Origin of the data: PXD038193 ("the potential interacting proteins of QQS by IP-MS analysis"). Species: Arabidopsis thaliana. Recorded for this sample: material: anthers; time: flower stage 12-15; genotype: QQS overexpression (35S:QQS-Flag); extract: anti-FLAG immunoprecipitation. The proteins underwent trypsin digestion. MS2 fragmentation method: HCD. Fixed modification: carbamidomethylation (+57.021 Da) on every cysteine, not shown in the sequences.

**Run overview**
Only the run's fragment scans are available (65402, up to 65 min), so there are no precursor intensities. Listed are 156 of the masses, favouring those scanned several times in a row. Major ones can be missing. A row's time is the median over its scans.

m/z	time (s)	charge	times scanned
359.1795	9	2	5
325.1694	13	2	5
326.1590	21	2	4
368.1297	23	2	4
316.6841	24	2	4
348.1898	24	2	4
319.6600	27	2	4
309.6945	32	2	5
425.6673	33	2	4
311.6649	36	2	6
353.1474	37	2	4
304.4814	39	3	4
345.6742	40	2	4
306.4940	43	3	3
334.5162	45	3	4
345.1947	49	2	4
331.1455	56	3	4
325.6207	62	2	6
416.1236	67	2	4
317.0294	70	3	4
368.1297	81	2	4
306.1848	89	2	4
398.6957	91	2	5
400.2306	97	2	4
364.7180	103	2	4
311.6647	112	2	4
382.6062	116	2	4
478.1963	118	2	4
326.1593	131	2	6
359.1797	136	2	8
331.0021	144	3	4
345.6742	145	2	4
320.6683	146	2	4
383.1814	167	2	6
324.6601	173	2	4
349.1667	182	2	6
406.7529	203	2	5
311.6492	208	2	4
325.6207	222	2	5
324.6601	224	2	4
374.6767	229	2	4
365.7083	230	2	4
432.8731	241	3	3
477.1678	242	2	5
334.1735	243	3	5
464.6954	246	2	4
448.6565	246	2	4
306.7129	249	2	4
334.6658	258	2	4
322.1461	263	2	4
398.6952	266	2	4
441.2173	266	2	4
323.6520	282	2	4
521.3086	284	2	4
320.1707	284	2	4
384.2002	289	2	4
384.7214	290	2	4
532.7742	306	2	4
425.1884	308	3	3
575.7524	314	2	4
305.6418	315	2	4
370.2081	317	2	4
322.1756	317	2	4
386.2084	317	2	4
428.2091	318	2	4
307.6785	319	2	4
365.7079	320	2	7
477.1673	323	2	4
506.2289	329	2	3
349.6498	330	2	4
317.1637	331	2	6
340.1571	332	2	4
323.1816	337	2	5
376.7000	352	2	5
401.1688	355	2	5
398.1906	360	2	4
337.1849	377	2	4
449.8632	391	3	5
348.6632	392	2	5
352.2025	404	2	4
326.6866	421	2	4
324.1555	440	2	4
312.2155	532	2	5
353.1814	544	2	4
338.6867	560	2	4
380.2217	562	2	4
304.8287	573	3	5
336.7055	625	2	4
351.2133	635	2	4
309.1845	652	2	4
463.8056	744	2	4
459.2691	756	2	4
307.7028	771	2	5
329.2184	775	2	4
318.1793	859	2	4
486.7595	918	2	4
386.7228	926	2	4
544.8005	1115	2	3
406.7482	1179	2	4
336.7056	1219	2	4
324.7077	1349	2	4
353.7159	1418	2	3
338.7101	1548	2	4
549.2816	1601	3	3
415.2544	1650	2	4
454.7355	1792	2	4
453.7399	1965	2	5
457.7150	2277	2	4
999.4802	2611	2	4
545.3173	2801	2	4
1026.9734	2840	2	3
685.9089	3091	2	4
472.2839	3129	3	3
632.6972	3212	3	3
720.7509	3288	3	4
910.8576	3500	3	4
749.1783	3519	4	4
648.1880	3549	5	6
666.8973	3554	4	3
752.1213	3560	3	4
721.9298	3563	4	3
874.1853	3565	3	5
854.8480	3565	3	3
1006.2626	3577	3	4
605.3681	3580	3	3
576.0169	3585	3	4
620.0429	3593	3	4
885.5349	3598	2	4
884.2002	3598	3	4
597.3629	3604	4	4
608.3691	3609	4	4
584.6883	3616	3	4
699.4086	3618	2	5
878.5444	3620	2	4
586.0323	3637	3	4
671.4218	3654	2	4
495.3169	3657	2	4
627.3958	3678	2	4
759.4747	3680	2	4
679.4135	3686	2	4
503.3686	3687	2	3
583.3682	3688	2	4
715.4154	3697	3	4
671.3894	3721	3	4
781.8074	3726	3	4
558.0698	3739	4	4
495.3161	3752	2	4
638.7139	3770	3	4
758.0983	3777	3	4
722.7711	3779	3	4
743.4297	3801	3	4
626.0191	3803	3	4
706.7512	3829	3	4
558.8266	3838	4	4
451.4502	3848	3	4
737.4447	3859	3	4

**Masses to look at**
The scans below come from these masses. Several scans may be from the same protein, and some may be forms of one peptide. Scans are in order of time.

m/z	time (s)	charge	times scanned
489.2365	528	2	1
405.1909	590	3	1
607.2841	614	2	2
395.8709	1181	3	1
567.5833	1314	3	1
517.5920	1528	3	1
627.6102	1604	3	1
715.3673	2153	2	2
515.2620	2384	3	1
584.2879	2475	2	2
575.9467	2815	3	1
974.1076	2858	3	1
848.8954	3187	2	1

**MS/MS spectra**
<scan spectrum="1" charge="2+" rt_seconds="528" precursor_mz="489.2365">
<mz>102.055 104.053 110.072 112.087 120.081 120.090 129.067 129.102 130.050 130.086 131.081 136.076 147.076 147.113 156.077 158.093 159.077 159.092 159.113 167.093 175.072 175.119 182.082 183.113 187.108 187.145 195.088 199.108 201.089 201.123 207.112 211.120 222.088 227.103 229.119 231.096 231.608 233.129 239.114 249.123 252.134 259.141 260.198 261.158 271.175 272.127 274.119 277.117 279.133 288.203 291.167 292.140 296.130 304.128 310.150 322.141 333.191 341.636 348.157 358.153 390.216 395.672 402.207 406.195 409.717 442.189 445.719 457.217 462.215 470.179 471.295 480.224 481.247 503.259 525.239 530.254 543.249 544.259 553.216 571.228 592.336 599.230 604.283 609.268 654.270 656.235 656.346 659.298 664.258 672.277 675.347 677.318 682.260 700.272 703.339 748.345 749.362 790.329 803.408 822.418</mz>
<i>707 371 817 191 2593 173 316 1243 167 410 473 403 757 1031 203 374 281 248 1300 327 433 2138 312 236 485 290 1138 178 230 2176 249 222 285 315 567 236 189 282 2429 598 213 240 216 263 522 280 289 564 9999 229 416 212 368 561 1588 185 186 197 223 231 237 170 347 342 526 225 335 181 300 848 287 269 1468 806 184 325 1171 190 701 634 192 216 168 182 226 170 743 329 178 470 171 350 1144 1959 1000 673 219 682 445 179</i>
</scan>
Fragment ions:
m/z 147.113: y1
m/z 291.167: y3
m/z 406.195: y4
m/z 543.249: y5
m/z 272.127: y5++
m/z 803.408: y7
m/z 402.207: y7++
m/z 445.719: y8++
m/z 175.072: b2
m/z 322.141: b3
m/z 129.102: y1-H2O
m/z 130.086: y1-NH3
m/z 195.088: y4-NH3++
m/z 525.239: y5-H2O
m/z 304.128: b3-H2O
m/z 147.076: a2
m/z 110.072: imm(H)
m/z 120.081: imm(F)
Match: SSFLHDGSK - 0.90
Source protein: Beta-glucosidase 20 (BGLU20, Q84WV2)

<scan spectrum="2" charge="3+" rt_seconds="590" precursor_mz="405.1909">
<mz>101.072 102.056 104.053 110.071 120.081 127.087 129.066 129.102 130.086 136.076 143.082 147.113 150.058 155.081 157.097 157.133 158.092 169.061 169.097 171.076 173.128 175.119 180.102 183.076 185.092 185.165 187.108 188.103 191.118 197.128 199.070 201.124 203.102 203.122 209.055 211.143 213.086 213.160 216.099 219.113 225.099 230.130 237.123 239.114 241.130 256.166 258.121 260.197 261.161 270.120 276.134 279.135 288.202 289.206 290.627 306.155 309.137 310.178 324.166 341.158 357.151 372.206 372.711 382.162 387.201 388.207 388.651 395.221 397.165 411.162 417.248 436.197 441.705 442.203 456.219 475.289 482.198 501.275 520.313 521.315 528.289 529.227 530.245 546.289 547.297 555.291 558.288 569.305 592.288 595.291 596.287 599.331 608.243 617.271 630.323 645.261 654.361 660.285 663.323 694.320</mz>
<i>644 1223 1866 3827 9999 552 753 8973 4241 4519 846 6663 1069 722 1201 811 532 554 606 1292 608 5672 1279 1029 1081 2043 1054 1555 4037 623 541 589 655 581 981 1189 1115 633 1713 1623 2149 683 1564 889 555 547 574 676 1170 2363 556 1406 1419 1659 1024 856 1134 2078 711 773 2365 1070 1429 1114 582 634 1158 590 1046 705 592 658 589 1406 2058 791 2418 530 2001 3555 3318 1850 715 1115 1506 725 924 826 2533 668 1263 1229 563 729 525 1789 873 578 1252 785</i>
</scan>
Fragment ions:
m/z 270.120: y2
m/z 357.151: y3
m/z 456.219: y4
m/z 569.305: y5
m/z 411.162: b4
m/z 482.198: b5
m/z 645.261: b6
m/z 617.271: a6
m/z 102.056: imm(E)
m/z 110.071: imm(H)
m/z 136.076: imm(Y)
Match: SGHEAYIVSHN - 0.85
Source protein: Beta-glucosidase 20 (BGLU20, Q84WV2)

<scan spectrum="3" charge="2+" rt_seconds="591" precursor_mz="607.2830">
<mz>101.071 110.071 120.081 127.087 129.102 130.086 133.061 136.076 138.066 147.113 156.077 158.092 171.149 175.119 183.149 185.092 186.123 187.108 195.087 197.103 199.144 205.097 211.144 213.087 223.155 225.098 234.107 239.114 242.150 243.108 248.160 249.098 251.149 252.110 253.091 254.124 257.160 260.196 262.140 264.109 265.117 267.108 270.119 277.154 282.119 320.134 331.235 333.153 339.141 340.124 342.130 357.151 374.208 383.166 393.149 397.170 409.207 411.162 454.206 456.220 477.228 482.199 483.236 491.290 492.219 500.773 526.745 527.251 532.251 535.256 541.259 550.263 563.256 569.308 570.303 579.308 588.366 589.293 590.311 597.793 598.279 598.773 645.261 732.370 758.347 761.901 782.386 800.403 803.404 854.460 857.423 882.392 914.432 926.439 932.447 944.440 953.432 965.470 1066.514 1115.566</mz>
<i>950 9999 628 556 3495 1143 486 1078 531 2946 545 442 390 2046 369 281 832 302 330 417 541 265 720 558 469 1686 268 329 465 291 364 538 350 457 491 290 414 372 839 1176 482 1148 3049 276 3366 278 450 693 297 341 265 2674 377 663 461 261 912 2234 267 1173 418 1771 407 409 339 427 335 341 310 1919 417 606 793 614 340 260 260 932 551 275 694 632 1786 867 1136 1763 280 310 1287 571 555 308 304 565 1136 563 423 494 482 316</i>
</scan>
The same neutral mass as scan 2, in a different charge state and at about the same time. Shared peaks include scan 2's b4, b5, b6, y2, y3, y4 and y5.
Fragment ions:
m/z 133.061: y1
m/z 270.119: y2
m/z 357.151: y3
m/z 456.220: y4
m/z 569.308: y5
m/z 732.370: y6
m/z 803.404: y7
m/z 932.447: y8
m/z 535.256: y9++
m/z 282.119: b3
m/z 411.162: b4
m/z 482.199: b5
m/z 645.261: b6
m/z 758.347: b7
m/z 857.423: b8
m/z 944.440: b9
m/z 541.259: b10++
m/z 252.110: y2-H2O
m/z 253.091: y2-NH3
m/z 339.141: y3-H2O
m/z 340.124: y3-NH3
m/z 914.432: y8-H2O
m/z 526.745: y9-NH3++
m/z 264.109: b3-H2O
m/z 393.149: b4-H2O
m/z 926.439: b9-H2O
m/z 532.251: b10-H2O++
m/z 254.124: a3
m/z 383.166: a4
m/z 454.206: a5
m/z 598.279: p-H2O++
m/z 598.773: p-NH3++
m/z 187.108: internal VS
m/z 195.087: internal GH
m/z 197.103: internal SH-CO
m/z 225.098: internal SH
m/z 239.114: internal HE-CO
m/z 249.098: internal HE-H2O
m/z 267.108: internal HE
m/z 277.154: internal YI
m/z 110.071: imm(H)
m/z 136.076: imm(Y)
m/z 527.251: y9-NH3++ isotope
Match: SGHEAYIVSHN - 0.99
Source protein: Beta-glucosidase 20 (BGLU20, Q84WV2)

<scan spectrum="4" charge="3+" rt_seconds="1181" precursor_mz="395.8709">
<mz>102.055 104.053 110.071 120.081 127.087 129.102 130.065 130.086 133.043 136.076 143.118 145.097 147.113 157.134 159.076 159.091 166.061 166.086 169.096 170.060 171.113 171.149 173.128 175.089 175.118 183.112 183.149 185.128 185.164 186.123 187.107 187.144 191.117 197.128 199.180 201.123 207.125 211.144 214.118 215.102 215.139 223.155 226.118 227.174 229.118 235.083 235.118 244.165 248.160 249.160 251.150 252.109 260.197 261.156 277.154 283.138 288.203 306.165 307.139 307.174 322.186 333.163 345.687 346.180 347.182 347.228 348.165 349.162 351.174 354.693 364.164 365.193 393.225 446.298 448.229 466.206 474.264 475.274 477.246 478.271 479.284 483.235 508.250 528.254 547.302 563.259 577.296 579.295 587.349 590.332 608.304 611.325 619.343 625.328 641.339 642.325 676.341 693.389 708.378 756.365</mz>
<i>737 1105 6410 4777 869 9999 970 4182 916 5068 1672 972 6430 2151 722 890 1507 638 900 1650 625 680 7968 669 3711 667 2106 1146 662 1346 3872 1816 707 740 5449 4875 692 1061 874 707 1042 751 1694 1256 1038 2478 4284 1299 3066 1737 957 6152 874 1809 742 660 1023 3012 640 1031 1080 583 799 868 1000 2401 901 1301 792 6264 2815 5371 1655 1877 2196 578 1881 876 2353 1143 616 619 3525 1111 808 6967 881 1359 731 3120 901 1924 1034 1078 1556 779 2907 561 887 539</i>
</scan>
Fragment ions:
m/z 175.118: y1
m/z 185.128: b2
m/z 322.186: b3
m/z 393.225: b4
m/z 508.250: b5
m/z 157.134: a2
m/z 110.071: imm(H)
m/z 120.081: imm(F)
Match: LAHADAVDAFR - 0.70
Source protein: Beta-glucosidase 20 (BGLU20, Q84WV2), if the peptide is right

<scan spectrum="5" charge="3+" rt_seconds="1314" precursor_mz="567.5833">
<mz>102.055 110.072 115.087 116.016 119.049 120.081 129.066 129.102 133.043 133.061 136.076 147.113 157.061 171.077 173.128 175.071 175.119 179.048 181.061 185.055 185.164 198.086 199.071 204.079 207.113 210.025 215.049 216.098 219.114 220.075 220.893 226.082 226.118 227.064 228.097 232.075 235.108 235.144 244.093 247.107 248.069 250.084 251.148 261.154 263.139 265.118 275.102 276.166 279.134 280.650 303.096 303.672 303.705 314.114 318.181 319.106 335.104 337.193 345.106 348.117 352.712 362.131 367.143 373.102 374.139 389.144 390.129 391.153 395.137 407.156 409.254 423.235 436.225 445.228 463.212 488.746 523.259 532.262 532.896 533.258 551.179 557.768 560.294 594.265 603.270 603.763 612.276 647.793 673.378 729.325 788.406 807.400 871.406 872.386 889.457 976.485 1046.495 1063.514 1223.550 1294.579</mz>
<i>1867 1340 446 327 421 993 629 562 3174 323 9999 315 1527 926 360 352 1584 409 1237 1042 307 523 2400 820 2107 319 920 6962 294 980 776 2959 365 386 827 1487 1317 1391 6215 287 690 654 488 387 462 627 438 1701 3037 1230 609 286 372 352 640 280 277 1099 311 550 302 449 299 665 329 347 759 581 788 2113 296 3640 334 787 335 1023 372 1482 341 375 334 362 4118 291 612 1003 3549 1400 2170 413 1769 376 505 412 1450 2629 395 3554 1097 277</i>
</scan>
Fragment ions:
m/z 175.119: y1
m/z 276.166: y2
m/z 423.235: y3
m/z 560.294: y4
m/z 280.650: y4++
m/z 673.378: y5
m/z 337.193: y5++
m/z 788.406: y6
m/z 889.457: y7
m/z 445.228: y7++
m/z 976.485: y8
m/z 488.746: y8++
m/z 1063.514: y9
m/z 532.262: y9++
m/z 1223.550: y10
m/z 612.276: y10++
m/z 1294.579: y11
m/z 647.793: y11++
m/z 729.325: y12++
m/z 244.093: b2
m/z 407.156: b3
m/z 436.225: y7-H2O++
m/z 1046.495: y9-NH3
m/z 523.259: y9-H2O++
m/z 603.270: y10-H2O++
m/z 603.763: y10-NH3++
m/z 226.082: b2-H2O
m/z 227.064: b2-NH3
m/z 389.144: b3-H2O
m/z 390.129: b3-NH3
m/z 216.098: a2
m/z 157.061: internal SS-H2O
m/z 175.071: internal SS
m/z 204.079: internal AC-CO
m/z 207.113: internal YA-CO
m/z 220.075: internal CS-CO
m/z 232.075: internal AC
m/z 235.108: internal YA
m/z 248.069: internal CS
m/z 251.148: internal IH
m/z 319.106: internal ACS
m/z 335.104: internal CSS
m/z 395.137: internal YAC
m/z 102.055: imm(E)
m/z 110.072: imm(H)
m/z 120.081: imm(F)
m/z 133.043: imm(C(cam))
m/z 136.076: imm(Y)
Match: NEYACSSTDIHFTR - 0.99
Source protein: Beta-glucosidase 20 (BGLU20, Q84WV2)

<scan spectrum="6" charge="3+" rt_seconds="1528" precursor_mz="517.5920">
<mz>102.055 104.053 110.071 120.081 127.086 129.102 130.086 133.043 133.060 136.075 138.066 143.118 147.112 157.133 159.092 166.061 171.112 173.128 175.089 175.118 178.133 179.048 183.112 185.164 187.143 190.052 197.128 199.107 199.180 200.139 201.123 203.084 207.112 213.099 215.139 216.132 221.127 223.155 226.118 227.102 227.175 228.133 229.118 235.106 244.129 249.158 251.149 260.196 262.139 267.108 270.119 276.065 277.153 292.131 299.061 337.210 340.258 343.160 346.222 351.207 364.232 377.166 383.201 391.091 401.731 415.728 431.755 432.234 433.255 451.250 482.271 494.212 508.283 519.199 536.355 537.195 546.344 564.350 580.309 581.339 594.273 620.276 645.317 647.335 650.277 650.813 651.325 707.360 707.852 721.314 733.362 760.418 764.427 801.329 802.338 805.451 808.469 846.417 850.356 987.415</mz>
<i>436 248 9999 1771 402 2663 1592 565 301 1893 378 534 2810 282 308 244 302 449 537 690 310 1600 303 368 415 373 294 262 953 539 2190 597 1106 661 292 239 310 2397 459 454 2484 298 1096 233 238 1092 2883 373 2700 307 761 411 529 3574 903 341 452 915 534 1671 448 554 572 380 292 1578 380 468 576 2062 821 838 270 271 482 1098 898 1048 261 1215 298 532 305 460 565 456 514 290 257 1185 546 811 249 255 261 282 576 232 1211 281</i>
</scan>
Fragment ions:
m/z 147.112: y1
m/z 262.139: y2
m/z 377.166: y3
m/z 537.195: y4
m/z 650.277: y5
m/z 721.314: y6
m/z 850.356: y7
m/z 987.415: y8
m/z 494.212: y8++
m/z 594.273: y10++
m/z 650.813: y11++
m/z 707.360: y12++
m/z 251.149: b2
m/z 364.232: b3
m/z 564.350: b5
m/z 351.207: b6++
m/z 415.728: b7++
m/z 451.250: b8++
m/z 645.317: b11++
m/z 129.102: y1-H2O
m/z 130.086: y1-NH3
m/z 244.129: y2-H2O
m/z 346.222: b3-H2O
m/z 433.255: b4-H2O
m/z 546.344: b5-H2O
m/z 223.155: a2
m/z 536.355: a5
m/z 173.128: internal LS-CO
m/z 183.112: internal LS-H2O
m/z 199.180: internal LL-CO
m/z 201.123: internal LS
m/z 227.175: internal LL
m/z 267.108: internal HE
m/z 276.065: internal CD
m/z 391.091: internal CDD
m/z 102.055: imm(E)
m/z 110.071: imm(H)
m/z 133.043: imm(C(cam))
Match: HLLSLHEAICDDK - 0.99
Source protein: Beta-glucosidase 20 (BGLU20, Q84WV2)

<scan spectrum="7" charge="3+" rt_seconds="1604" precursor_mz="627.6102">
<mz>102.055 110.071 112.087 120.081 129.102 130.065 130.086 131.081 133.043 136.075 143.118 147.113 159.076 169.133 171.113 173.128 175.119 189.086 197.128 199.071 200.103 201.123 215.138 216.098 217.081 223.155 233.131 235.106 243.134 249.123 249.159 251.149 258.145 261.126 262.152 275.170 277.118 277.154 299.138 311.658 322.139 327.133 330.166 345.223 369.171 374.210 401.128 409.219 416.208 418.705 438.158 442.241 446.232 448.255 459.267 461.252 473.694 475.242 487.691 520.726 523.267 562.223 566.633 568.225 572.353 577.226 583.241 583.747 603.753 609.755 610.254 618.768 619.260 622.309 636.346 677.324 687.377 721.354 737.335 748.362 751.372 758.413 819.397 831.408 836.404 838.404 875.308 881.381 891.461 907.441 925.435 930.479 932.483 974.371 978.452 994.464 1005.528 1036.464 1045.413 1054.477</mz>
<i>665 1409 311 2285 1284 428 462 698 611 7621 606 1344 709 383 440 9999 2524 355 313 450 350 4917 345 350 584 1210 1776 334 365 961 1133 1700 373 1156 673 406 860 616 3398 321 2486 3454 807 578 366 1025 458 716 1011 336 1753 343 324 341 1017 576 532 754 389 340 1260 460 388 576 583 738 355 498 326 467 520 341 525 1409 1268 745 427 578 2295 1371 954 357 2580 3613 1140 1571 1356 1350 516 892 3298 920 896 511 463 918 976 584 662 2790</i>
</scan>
Fragment ions:
m/z 175.119: y1
m/z 475.242: y3
m/z 622.309: y4
m/z 311.658: y4++
m/z 737.335: y5
m/z 369.171: y5++
m/z 836.404: y6
m/z 418.705: y6++
m/z 907.441: y7
m/z 875.308: b7
m/z 438.158: b7++
m/z 974.371: b8
m/z 487.691: b8++
m/z 1045.413: b9
m/z 133.043: a1
m/z 110.071: imm(H)
m/z 112.087: imm(R-NH3)
m/z 120.081: imm(F)
m/z 136.075: imm(Y)
Match: CNYHNADVAVDFYHR - 0.99
Source protein: Beta-glucosidase 20 (BGLU20, Q84WV2)

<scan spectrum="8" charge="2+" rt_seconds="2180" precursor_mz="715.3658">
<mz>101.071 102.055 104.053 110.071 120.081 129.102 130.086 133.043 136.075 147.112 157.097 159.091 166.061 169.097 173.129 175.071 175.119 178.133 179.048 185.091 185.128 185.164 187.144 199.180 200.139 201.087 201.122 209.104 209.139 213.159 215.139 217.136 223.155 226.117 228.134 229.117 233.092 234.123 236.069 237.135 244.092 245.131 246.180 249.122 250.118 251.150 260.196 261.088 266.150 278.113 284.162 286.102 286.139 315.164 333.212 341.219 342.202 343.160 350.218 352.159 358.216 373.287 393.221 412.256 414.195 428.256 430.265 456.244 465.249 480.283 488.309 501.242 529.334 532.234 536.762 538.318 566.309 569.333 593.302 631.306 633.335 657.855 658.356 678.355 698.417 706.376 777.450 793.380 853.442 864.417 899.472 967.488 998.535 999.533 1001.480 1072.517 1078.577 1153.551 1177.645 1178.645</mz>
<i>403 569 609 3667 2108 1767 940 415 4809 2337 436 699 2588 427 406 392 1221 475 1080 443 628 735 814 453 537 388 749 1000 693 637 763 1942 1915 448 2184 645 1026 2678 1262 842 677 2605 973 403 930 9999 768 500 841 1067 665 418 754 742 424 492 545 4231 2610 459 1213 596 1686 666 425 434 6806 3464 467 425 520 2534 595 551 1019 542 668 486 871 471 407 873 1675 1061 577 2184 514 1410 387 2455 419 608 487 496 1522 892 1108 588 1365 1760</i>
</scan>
Fragment ions:
m/z 175.119: y1
m/z 393.221: y3
m/z 678.355: y6
m/z 793.380: y7
m/z 864.417: y8
m/z 1001.480: y9
m/z 501.242: y9++
m/z 1072.517: y10
m/z 536.762: y10++
m/z 593.302: y11++
m/z 245.131: b2
m/z 358.216: b3
m/z 566.309: b5
m/z 217.136: a2
m/z 538.318: a5
m/z 286.139: internal DAV
m/z 104.053: imm(M)
m/z 110.071: imm(H)
m/z 120.081: imm(F)
Match: MLLAHADAVDAFR - 0.99
Source protein: Beta-glucosidase 20 (BGLU20, Q84WV2)

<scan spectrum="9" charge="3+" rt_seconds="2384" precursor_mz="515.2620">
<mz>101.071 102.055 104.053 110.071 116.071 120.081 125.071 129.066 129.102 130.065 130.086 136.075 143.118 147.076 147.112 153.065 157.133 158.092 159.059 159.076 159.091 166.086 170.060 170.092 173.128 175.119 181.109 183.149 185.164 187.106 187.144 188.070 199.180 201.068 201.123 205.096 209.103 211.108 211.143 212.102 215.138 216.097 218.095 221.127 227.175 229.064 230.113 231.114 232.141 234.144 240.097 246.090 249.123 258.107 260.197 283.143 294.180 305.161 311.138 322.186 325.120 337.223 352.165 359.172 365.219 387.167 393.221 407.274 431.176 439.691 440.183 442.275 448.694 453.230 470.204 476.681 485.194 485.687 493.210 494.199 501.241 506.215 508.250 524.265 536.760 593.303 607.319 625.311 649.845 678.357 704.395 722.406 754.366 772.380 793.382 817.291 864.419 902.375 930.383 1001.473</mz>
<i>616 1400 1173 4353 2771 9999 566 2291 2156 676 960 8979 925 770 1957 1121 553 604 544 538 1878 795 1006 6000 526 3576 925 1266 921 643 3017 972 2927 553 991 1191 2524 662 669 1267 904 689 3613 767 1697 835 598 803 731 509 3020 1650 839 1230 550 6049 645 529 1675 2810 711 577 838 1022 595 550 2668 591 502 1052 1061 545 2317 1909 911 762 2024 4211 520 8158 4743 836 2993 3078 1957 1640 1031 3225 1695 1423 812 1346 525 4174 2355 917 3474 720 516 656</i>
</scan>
Compared with scan 8, the neutral mass is about 114.05 Da heavier. The peaks in common include that scan's y3, y6, y7, y8, y9, y9++, y10++ and y11++. Shifted by that mass: scan 8's b2 to 359.172 (b3 here).
Fragment ions:
m/z 175.119: y1
m/z 322.186: y2
m/z 393.221: y3
m/z 508.250: y4
m/z 607.319: y5
m/z 678.357: y6
m/z 793.382: y7
m/z 864.419: y8
m/z 1001.473: y9
m/z 501.241: y9++
m/z 536.760: y10++
m/z 593.303: y11++
m/z 649.845: y12++
m/z 246.090: b2
m/z 359.172: b3
m/z 158.092: y1-NH3
m/z 305.161: y2-NH3
m/z 229.064: b2-NH3
m/z 218.095: a2
m/z 258.107: internal ADA
m/z 104.053: imm(M)
m/z 110.071: imm(H)
m/z 120.081: imm(F)
Match: NMLLAHADAVDAFR - 0.99
Source protein: Beta-glucosidase 20 (BGLU20, Q84WV2)

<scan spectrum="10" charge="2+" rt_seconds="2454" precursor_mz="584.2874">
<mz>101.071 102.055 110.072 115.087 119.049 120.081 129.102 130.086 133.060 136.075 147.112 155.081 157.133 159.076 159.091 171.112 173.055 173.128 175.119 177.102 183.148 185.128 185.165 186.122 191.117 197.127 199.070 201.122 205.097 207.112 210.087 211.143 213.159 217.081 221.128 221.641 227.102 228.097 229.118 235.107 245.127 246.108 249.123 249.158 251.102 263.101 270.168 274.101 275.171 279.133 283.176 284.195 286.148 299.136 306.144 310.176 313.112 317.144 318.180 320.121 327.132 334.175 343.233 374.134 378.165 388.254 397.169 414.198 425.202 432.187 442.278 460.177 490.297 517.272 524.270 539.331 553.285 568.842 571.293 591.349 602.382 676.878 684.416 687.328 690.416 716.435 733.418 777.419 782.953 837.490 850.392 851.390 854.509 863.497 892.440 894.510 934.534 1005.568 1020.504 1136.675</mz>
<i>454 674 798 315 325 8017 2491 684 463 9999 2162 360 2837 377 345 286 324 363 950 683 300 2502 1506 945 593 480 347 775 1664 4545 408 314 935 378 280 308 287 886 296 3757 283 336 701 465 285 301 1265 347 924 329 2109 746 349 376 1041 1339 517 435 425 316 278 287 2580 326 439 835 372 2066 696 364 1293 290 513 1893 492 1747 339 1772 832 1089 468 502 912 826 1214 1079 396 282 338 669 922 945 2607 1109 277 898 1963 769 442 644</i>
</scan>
Fragment ions:
m/z 147.112: y1
m/z 310.176: y2
m/z 425.202: y3
m/z 524.270: y4
m/z 687.328: y5
m/z 850.392: y6
m/z 1020.504: y8
m/z 205.097: b2
m/z 318.180: b3
m/z 129.102: y1-H2O
m/z 130.086: y1-NH3
m/z 177.102: a2
m/z 334.175: internal GLY
m/z 378.165: internal YVD
m/z 120.081: imm(F)
m/z 136.075: imm(Y)
m/z 851.390: y6 isotope
Match: FGLYYVDYK - 0.98
Source protein: Beta-glucosidase 20 (BGLU20, Q84WV2) (or a close relative)

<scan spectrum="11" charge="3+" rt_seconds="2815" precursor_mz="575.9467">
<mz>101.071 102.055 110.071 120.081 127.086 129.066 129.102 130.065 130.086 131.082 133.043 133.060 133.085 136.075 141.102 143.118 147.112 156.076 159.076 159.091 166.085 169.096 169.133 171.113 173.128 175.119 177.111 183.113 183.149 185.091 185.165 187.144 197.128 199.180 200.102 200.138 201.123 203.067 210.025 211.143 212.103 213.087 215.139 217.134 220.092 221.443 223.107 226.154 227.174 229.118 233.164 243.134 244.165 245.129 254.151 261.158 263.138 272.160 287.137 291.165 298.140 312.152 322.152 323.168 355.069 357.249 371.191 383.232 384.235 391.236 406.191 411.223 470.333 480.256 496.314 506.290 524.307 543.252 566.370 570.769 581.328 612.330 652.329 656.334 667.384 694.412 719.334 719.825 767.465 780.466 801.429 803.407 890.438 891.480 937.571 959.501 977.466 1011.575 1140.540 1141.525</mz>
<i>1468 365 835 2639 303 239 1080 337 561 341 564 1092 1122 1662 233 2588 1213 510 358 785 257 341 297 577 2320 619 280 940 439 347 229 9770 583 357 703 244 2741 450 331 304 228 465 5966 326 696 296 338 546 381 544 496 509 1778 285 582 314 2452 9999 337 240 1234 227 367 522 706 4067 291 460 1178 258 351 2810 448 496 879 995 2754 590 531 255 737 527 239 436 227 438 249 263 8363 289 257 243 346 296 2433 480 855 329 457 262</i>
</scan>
Against scan 1, this peptide measures about 748.36 Da heavier. The peaks in common include scan 1's y1, y3, y4, y5 and y7.
Fragment ions:
m/z 147.112: y1
m/z 291.165: y3
m/z 406.191: y4
m/z 543.252: y5
m/z 656.334: y6
m/z 803.407: y7
m/z 890.438: y8
m/z 977.466: y9
m/z 570.769: y10++
m/z 201.123: b2
m/z 272.160: b3
m/z 129.102: y1-H2O
m/z 130.086: y1-NH3
m/z 183.113: b2-H2O
m/z 254.151: b3-H2O
m/z 173.128: a2
m/z 244.165: a3
m/z 287.137: internal SAQ
m/z 101.071: imm(Q)
m/z 110.071: imm(H)
m/z 120.081: imm(F)
m/z 136.075: imm(Y)
m/z 159.091: imm(W)
Match: LSAQWYSSFLHDGSK - 0.99
Source protein: Beta-glucosidase 20 (BGLU20, Q84WV2)

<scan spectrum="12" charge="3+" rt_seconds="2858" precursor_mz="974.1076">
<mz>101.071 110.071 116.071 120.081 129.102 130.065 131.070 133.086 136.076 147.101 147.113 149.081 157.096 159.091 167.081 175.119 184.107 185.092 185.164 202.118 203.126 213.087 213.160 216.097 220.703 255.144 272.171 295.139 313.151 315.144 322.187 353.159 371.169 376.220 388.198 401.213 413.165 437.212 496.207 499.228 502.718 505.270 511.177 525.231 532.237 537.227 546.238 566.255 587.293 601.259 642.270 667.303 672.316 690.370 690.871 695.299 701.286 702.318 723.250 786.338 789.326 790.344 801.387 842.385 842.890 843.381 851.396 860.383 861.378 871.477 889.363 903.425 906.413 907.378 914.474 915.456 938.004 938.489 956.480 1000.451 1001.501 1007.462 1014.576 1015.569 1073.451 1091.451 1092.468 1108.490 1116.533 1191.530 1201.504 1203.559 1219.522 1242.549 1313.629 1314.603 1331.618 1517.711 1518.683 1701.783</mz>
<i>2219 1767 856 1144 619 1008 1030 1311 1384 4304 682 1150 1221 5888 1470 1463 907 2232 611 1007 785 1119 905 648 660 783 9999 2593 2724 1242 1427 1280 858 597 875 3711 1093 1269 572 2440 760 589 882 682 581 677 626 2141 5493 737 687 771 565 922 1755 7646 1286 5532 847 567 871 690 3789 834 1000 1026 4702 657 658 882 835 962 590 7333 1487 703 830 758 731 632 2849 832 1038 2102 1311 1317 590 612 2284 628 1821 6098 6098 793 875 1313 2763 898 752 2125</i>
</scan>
Fragment ions:
m/z 175.119: y1
m/z 272.171: y2
m/z 401.213: y3
m/z 587.293: y4
m/z 702.318: y5
m/z 801.387: y6
m/z 914.474: y7
m/z 1001.501: y8
m/z 1116.533: y9
m/z 1203.559: y10
m/z 1331.618: y11
m/z 1517.711: y12
m/z 1701.783: y14
m/z 851.396: y14++
m/z 1007.462: y17++
m/z 1242.549: y21++
m/z 322.187: b3
m/z 437.212: b4
m/z 566.255: b5
m/z 695.299: b6
m/z 907.378: b8
m/z 502.718: b9++
m/z 546.238: b10++
m/z 1219.522: b11
m/z 255.144: y2-NH3
m/z 1314.603: y11-NH3
m/z 842.385: y14-H2O++
m/z 842.890: y14-NH3++
m/z 906.413: y15-H2O++
m/z 889.363: b8-H2O
m/z 1073.451: b10-H2O
m/z 537.227: b10-H2O++
m/z 1201.504: b11-H2O
m/z 601.259: b11-H2O++
m/z 786.338: b14-H2O++
m/z 667.303: a6
m/z 1191.530: a11
m/z 157.096: internal PS-CO
m/z 167.081: internal PS-H2O
m/z 185.092: internal PS
m/z 185.164: internal LV-CO
m/z 213.087: internal PD
m/z 213.160: internal LV
m/z 216.097: internal SQ
m/z 295.139: internal PSQ-H2O
m/z 313.151: internal PSQ
m/z 315.144: internal WQ
m/z 353.159: internal PSW-H2O
m/z 371.169: internal PSW
m/z 499.228: internal QPSW
m/z 511.177: internal HDEE
m/z 525.231: internal PDPSQ
m/z 701.286: internal PSWQSD
m/z 101.071: imm(Q)
m/z 110.071: imm(H)
m/z 159.091: imm(W)
Match: ALHDEEPDPSQPSWQSDSLVDWEPR - 0.99
Source protein: Beta-glucosidase 20 (BGLU20, Q84WV2)

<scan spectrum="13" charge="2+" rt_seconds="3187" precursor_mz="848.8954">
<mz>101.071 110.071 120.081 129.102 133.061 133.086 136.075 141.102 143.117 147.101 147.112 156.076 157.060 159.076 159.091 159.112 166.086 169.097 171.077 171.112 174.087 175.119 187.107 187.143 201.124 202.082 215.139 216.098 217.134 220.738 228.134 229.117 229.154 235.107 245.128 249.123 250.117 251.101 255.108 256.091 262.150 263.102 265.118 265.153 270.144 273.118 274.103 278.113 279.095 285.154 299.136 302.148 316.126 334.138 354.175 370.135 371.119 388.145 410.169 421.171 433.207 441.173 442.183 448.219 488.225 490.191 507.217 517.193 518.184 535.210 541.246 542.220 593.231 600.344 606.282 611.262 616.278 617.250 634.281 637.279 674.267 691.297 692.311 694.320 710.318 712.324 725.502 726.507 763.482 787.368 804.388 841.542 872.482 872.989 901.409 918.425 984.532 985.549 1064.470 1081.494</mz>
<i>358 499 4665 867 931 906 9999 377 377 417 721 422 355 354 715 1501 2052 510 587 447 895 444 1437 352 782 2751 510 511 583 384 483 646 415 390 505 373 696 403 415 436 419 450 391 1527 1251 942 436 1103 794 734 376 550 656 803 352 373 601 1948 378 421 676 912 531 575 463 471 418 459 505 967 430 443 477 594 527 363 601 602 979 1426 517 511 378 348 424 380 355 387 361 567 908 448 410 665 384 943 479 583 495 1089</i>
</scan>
Fragment ions:
m/z 166.086: y1
m/z 265.153: y2
m/z 202.082: b2
m/z 273.118: b3
m/z 388.145: b4
m/z 535.210: b5
m/z 634.281: b6
m/z 691.297: b7
m/z 804.388: b8
m/z 918.425: b9
m/z 1081.494: b10
m/z 255.108: b3-H2O
m/z 256.091: b3-NH3
m/z 370.135: b4-H2O
m/z 371.119: b4-NH3
m/z 518.184: b5-NH3
m/z 617.250: b6-NH3
m/z 901.409: b9-NH3
m/z 1064.470: b10-NH3
m/z 174.087: a2
m/z 507.217: a5
m/z 606.282: a6
m/z 143.117: internal GI-CO
m/z 159.076: internal SA
m/z 159.112: internal SV-CO
m/z 169.097: internal SV-H2O
m/z 171.112: internal GI
m/z 187.107: internal SV
m/z 228.134: internal IN
m/z 235.107: internal DF-CO
m/z 250.117: internal NY-CO
m/z 263.102: internal DF
m/z 265.118: internal YT
m/z 274.103: internal SAD
m/z 278.113: internal NY
m/z 285.154: internal GIN
m/z 334.138: internal ADF
m/z 421.171: internal SADF
m/z 433.207: internal ADFV
m/z 441.173: internal NYY
m/z 448.219: internal GINY
m/z 542.220: internal NYYT
m/z 120.081: imm(F)
m/z 136.075: imm(Y)
Match: NSADFVGINYYTSVF - 0.99
Source protein: Beta-glucosidase 20 (BGLU20, Q84WV2)

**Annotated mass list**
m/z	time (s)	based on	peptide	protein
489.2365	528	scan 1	SSFLHDGSK	BGLU20
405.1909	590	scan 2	SGHEAYIVSHN	BGLU20
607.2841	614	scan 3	SGHEAYIVSHN	BGLU20
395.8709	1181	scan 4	LAHADAVDAFR (uncertain)	BGLU20, if the peptide is right
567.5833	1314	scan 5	NEYACSSTDIHFTR	BGLU20
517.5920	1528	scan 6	HLLSLHEAICDDK	BGLU20
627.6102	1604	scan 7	CNYHNADVAVDFYHR	BGLU20
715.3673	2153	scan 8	MLLAHADAVDAFR	BGLU20
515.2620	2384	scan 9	NMLLAHADAVDAFR	BGLU20
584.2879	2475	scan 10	FGLYYVDYK	BGLU20 (or a close relative)
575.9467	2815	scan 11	LSAQWYSSFLHDGSK	BGLU20
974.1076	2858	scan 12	ALHDEEPDPSQPSWQSDSLVDWEPR	BGLU20
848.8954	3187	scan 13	NSADFVGINYYTSVF	BGLU20

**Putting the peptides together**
- Scans 1, 2, 3, 5, 6, 7, 8, 9, 10, 11, 12 and 13: 11 peptides of Beta-glucosidase 20 (BGLU20, Q84WV2). These scans cover residues 26-39, 82-96, 240-263, 341-380, 454-466, 491-499 and 508-522 of its 535 residues. 1 of the peptides could also come from a close relative. Scan 4 may belong here too.